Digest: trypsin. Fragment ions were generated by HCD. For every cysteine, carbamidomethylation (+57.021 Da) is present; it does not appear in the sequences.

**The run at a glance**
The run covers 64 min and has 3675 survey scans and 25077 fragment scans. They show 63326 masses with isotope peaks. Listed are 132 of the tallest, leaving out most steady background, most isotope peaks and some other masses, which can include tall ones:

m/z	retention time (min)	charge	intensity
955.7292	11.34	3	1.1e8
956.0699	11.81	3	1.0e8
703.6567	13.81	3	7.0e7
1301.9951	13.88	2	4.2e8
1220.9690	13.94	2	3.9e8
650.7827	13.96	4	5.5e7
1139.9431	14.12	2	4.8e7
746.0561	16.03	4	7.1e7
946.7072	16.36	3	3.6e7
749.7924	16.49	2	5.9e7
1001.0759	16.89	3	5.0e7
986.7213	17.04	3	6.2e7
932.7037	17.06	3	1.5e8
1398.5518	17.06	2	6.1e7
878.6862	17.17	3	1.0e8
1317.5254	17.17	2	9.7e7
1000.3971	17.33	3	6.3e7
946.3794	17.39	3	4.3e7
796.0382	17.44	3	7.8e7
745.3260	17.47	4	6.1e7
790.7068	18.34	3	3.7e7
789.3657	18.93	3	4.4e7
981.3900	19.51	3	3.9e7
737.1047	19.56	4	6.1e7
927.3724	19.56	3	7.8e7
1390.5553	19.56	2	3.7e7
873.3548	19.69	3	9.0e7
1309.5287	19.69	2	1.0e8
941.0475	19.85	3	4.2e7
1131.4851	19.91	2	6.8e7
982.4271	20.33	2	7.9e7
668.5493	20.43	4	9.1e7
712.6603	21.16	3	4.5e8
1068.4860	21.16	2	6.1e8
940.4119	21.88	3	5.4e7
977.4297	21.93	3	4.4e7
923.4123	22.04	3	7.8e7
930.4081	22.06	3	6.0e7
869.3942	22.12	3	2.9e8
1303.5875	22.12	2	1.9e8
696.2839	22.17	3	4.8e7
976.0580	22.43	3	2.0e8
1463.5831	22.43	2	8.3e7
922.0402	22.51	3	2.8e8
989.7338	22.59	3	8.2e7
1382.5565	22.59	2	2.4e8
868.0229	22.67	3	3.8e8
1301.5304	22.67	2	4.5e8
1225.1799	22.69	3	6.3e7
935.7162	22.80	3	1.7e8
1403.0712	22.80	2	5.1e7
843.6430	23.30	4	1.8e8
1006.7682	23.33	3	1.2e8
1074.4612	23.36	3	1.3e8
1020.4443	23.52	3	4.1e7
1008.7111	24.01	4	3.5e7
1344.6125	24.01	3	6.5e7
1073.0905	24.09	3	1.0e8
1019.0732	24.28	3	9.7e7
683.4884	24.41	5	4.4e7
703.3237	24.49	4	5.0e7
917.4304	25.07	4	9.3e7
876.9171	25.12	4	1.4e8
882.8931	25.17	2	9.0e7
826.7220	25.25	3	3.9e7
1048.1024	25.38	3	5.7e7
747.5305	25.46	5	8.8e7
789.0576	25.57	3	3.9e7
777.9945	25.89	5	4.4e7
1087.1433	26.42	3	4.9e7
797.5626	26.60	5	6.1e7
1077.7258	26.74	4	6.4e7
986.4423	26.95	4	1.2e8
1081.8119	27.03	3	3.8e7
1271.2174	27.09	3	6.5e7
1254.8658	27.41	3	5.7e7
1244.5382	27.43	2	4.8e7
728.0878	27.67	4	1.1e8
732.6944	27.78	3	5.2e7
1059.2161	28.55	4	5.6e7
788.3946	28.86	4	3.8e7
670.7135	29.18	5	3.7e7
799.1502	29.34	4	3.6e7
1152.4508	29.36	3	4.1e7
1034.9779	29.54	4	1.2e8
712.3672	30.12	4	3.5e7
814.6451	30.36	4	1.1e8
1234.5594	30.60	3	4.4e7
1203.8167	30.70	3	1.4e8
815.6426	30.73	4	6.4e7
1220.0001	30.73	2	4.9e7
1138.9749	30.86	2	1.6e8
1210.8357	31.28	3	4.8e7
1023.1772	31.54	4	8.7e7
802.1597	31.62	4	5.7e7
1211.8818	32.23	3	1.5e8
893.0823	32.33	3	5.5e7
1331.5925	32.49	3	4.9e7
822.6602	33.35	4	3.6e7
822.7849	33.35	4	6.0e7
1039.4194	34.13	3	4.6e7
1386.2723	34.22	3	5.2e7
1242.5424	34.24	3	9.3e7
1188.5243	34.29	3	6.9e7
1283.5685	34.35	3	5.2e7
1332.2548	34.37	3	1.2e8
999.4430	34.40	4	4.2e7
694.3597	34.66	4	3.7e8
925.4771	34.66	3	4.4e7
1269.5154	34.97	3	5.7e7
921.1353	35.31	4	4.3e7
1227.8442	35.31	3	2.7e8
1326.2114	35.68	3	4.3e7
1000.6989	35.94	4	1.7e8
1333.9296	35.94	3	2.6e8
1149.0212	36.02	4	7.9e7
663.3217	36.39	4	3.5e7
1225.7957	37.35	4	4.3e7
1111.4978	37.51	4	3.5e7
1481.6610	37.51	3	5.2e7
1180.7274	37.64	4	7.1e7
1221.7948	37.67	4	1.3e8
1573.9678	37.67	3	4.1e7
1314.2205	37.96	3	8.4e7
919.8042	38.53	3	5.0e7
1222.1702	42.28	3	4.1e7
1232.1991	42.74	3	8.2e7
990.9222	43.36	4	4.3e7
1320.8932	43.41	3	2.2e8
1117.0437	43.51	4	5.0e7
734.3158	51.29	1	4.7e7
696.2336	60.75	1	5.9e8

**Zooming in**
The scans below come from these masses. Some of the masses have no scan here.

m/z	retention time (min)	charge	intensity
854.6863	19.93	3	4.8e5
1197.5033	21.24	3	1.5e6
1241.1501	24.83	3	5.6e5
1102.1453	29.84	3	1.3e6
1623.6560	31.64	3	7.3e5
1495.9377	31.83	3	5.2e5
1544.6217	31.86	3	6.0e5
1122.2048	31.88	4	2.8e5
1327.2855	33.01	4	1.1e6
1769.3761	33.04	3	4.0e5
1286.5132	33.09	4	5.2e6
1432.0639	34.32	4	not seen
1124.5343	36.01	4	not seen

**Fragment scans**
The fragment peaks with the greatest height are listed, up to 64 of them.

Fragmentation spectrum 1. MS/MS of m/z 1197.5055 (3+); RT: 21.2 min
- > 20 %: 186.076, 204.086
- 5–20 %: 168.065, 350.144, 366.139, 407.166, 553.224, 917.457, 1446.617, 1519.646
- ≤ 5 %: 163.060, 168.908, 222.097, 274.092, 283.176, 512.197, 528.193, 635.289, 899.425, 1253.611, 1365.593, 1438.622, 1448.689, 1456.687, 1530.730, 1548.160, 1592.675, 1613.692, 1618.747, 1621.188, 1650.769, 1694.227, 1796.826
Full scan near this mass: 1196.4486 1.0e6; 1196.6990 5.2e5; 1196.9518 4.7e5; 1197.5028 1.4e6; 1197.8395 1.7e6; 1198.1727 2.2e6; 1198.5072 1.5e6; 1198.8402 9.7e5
Shortlist: unassigned

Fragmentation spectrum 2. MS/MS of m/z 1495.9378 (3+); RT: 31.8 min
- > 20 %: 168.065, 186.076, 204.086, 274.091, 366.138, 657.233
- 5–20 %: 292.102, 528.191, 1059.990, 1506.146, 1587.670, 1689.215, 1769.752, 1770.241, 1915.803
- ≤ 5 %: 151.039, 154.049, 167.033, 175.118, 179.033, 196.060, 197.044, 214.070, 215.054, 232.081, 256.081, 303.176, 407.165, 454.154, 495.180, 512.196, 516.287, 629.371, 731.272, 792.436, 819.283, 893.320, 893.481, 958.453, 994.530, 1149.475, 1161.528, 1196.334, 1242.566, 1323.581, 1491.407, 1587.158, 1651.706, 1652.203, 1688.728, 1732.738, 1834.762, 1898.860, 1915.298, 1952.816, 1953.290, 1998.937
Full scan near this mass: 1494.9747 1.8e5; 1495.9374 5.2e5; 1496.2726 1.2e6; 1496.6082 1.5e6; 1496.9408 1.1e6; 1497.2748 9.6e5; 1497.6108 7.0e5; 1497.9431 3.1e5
Shortlist:
* QDQCIYNTTYLNVQR with an N-glycan of about 2570 Da, composition not settled (prob. 90%)
What each peak is:
204.086	HexNAc oxonium
366.138	HexHexNAc oxonium
168.065	HexNAc-2H2O oxonium
274.091	NeuAc-H2O oxonium
657.233	HexHexNAcNeuAc oxonium
186.076	HexNAc-H2O oxonium
292.102	NeuAc oxonium
1059.990	Y1++
528.191	Hex2HexNAc oxonium
516.287	y4
1323.581	Y4++
629.371	y5
175.118	y1
893.481	y7
958.453	Y0++
303.176	y2
994.530	y8
1161.528	Y2++
792.436	y6

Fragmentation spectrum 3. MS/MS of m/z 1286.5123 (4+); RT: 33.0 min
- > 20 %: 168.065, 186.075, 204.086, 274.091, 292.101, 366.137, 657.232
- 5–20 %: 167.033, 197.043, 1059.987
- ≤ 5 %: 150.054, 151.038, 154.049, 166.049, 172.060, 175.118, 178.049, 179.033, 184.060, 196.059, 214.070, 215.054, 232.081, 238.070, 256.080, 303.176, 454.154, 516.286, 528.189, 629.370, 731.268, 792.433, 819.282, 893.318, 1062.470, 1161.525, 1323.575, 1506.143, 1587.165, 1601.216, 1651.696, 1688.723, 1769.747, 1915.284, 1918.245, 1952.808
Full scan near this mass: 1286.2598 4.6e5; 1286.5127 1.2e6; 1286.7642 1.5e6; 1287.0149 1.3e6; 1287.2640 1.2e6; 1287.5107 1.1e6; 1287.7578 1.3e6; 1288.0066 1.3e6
Shortlist:
* QDQCIYN[Glycan:HexNAc6Hex7NeuAc3]TTYLNVQR with an M+1 precursor (prob. 90%)
What each peak is:
366.137	HexHexNAc oxonium
204.086	HexNAc oxonium
274.091	NeuAc-H2O oxonium
168.065	HexNAc-2H2O oxonium
657.232	HexHexNAcNeuAc oxonium
292.101	NeuAc oxonium
186.075	HexNAc-H2O oxonium
1059.987	Y1++
528.189	Hex2HexNAc oxonium
516.286	y4
629.370	y5
175.118	y1
1323.575	Y4++
1161.525	Y2++
303.176	y2
792.433	y6

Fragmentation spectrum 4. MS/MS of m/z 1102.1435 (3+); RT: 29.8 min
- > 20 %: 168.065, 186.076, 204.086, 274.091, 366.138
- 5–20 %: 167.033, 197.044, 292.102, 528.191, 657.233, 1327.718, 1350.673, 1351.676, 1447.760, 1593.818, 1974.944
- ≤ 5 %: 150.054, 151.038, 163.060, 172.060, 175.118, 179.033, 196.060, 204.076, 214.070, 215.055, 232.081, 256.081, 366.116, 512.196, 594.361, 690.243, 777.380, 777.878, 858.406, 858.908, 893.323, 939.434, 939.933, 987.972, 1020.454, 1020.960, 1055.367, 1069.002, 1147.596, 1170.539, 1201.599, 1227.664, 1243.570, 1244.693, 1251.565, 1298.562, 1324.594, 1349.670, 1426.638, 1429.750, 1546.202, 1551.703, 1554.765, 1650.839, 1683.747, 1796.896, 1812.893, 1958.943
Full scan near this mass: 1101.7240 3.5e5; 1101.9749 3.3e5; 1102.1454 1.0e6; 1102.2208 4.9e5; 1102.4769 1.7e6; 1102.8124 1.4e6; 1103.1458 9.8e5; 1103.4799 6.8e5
Shortlist: none found

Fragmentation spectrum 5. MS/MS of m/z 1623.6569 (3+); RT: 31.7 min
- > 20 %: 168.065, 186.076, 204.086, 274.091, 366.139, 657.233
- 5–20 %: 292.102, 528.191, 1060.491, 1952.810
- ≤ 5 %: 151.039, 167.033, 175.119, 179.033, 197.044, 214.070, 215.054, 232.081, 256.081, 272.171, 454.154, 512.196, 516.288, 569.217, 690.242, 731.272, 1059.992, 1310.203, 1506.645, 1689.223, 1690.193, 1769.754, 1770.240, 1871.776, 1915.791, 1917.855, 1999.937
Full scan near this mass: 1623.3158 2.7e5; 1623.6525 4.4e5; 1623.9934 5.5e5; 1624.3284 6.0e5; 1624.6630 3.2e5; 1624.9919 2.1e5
Shortlist: no reliable match

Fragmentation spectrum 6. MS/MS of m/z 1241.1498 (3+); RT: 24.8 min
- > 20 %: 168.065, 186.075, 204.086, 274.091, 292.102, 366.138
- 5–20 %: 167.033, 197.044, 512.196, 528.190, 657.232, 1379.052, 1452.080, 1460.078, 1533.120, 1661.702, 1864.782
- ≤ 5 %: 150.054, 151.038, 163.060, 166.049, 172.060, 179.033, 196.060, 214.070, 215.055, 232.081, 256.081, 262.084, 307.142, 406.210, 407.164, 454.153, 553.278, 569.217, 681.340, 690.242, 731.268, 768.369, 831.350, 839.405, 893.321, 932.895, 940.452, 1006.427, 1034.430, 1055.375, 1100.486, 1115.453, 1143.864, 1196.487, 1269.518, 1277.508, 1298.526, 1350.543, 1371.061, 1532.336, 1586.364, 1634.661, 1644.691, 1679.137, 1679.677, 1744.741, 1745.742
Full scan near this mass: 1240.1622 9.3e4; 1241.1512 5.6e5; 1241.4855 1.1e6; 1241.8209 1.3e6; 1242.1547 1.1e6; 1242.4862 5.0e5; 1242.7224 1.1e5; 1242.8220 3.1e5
Shortlist:
* TCVSN[Glycan:HexNAc4Hex5Fuc1NeuAc1]CTASQFVCK (prob. 90%)
What each peak is:
204.086	HexNAc oxonium
366.138	HexHexNAc oxonium
168.065	HexNAc-2H2O oxonium
274.091	NeuAc-H2O oxonium
186.075	HexNAc-H2O oxonium
292.102	NeuAc oxonium
1864.782	Y1
657.232	HexHexNAcNeuAc oxonium
512.196	HexHexNAcFuc oxonium
528.190	Hex2HexNAc oxonium
1661.702	Y0
932.895	Y1++
1196.487	Y4++
307.142	y2
768.369	y6
1277.508	Y5++
553.278	y4
1034.430	Y2++
839.405	y7
1115.453	Y3++
940.452	y8
831.350	Y0++
262.084	b2
406.210	y3
1100.486	y9
681.340	y5

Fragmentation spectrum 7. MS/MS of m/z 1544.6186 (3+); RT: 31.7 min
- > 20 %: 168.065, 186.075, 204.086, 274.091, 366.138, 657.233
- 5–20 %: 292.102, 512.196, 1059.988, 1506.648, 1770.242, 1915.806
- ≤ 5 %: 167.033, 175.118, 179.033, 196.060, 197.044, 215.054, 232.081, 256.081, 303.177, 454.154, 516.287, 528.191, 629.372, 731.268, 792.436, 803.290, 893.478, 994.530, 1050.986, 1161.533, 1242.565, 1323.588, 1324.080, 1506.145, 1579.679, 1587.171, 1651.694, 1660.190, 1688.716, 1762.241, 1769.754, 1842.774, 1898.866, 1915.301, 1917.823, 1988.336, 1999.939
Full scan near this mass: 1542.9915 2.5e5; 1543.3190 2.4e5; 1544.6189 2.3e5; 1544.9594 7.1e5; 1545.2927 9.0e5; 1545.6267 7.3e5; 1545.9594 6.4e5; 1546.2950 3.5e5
Shortlist:
* QDQCIYN[Glycan:HexNAc5Hex6Fuc1NeuAc2]TTYLNVQR (prob. 90%)
What each peak is:
204.086	HexNAc oxonium
366.138	HexHexNAc oxonium
168.065	HexNAc-2H2O oxonium
274.091	NeuAc-H2O oxonium
186.075	HexNAc-H2O oxonium
657.233	HexHexNAcNeuAc oxonium
292.102	NeuAc oxonium
512.196	HexHexNAcFuc oxonium
1059.988	Y1++
528.191	Hex2HexNAc oxonium
1324.080	Y4++ isotope
629.372	y5
516.287	y4
175.118	y1
792.436	y6
303.177	y2
893.478	y7
1161.533	Y2++
1242.565	Y3++
994.530	y8
1323.588	Y4++

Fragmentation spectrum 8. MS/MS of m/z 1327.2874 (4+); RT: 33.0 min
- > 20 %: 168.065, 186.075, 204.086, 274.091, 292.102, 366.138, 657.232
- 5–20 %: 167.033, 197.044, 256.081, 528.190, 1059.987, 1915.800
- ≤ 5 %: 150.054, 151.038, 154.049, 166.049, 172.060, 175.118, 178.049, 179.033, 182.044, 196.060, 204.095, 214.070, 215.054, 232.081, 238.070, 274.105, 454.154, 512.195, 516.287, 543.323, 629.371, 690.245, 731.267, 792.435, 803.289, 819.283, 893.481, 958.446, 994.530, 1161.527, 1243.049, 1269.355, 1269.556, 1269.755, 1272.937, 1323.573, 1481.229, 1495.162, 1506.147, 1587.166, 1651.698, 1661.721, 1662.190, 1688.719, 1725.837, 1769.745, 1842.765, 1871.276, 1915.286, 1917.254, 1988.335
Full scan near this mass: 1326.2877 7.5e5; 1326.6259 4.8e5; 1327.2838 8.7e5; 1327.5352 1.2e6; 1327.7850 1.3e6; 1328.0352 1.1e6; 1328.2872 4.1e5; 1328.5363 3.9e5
Shortlist:
* QDQCIYNTTYLNVQR, glycosylated (about 3389 Da of glycan, composition uncertain), taking the precursor as the M+1 isotope peak (prob. 90%)
What each peak is:
366.138	HexHexNAc oxonium
204.086	HexNAc oxonium
274.091	NeuAc-H2O oxonium
168.065	HexNAc-2H2O oxonium
657.232	HexHexNAcNeuAc oxonium
292.102	NeuAc oxonium
186.075	HexNAc-H2O oxonium
1059.987	Y1++
528.190	Hex2HexNAc oxonium
512.195	HexHexNAcFuc oxonium
516.287	y4
629.371	y5
175.118	y1
1161.527	Y2++
792.435	y6
1323.573	Y4++
958.446	Y0++
893.481	y7
994.530	y8

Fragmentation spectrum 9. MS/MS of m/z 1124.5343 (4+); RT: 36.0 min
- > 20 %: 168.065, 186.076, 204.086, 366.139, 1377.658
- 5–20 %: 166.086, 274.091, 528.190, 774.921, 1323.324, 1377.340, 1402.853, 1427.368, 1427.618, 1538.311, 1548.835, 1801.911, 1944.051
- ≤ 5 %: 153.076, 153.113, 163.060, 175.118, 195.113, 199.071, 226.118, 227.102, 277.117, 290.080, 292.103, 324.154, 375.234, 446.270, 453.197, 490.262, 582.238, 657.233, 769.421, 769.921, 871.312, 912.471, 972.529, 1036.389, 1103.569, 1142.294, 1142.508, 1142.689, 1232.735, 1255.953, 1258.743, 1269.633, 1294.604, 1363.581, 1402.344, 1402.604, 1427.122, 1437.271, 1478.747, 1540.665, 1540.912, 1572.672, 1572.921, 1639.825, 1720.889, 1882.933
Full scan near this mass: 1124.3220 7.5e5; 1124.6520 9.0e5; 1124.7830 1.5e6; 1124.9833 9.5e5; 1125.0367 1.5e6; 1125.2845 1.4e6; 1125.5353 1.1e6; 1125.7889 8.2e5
Shortlist: no peptide assigned

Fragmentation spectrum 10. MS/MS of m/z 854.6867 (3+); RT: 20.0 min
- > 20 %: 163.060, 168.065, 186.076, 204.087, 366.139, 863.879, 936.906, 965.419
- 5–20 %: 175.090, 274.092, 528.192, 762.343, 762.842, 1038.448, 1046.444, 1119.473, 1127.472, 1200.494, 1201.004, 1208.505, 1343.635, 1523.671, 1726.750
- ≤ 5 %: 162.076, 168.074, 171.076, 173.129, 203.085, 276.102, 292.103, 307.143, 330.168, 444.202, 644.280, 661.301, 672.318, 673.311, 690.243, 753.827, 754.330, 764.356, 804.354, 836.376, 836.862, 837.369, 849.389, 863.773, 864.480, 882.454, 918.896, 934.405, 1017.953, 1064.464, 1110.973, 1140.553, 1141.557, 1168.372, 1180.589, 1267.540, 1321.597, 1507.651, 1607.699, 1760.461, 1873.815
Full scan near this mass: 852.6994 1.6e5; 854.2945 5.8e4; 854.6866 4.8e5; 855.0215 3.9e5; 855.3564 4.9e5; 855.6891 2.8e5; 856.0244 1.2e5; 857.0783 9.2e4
Shortlist:
* AMSGINNYTQHCK, glycosylated (about 1038 Da of glycan, composition uncertain) (prob. 90%)
What each peak is:
204.087	HexNAc oxonium
863.879	Y1++
168.065	HexNAc-2H2O oxonium
366.139	HexHexNAc oxonium
186.076	HexNAc-H2O oxonium
965.419	Y2++
936.906	Y1+Fuc++
1046.444	y8-H2O
1726.750	Y1
1038.448	Y2+Fuc++
1127.472	Y4++
1523.671	Y0
762.842	Y0++ isotope
762.343	Y0++
528.192	Hex2HexNAc oxonium
1208.505	Y5++
175.090	a2
444.202	y3
307.143	y2
673.311	y5
661.301	y11++
836.376	y6
1064.464	y8
276.102	int MSG
1321.597	y11
934.405	b9-H2O
203.085	b2

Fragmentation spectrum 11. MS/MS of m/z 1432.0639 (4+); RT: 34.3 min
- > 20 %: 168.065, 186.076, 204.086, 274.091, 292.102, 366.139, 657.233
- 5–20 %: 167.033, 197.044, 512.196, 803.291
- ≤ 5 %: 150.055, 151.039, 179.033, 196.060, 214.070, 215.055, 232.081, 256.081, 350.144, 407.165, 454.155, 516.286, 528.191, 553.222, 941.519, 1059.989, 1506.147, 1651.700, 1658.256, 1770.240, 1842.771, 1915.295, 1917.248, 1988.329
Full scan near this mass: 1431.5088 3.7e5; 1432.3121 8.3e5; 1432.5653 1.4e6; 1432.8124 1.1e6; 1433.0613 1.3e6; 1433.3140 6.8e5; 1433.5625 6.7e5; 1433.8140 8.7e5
Shortlist: no reliable match

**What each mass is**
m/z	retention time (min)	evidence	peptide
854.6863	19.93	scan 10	AMSGINNYTQHCK plus an N-glycan near 1038 Da; its composition is open
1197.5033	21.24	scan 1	unlabelled
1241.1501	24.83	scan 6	TCVSN[Glycan:HexNAc4Hex5Fuc1NeuAc1]CTASQFVCK
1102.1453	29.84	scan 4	unlabelled
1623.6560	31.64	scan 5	unlabelled
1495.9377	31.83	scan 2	QDQCIYNTTYLNVQR with an N-glycan of about 2570 Da, composition not settled
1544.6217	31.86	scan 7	QDQCIYN[Glycan:HexNAc5Hex6Fuc1NeuAc2]TTYLNVQR
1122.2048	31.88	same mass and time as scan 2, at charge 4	QDQCIYNTTYLNVQR plus an N-glycan near 2570 Da; its composition is open
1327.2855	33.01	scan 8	QDQCIYNTTYLNVQR, glycosylated (about 3389 Da of glycan, composition uncertain), taking the precursor as the M+1 isotope peak
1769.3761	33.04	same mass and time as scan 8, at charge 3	QDQCIYNTTYLNVQR, glycosylated (about 3389 Da of glycan, composition uncertain), taking the precursor as the M+1 isotope peak
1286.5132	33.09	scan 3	QDQCIYN[Glycan:HexNAc6Hex7NeuAc3]TTYLNVQR with an M+1 precursor
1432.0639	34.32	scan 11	unlabelled
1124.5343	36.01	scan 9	unlabelled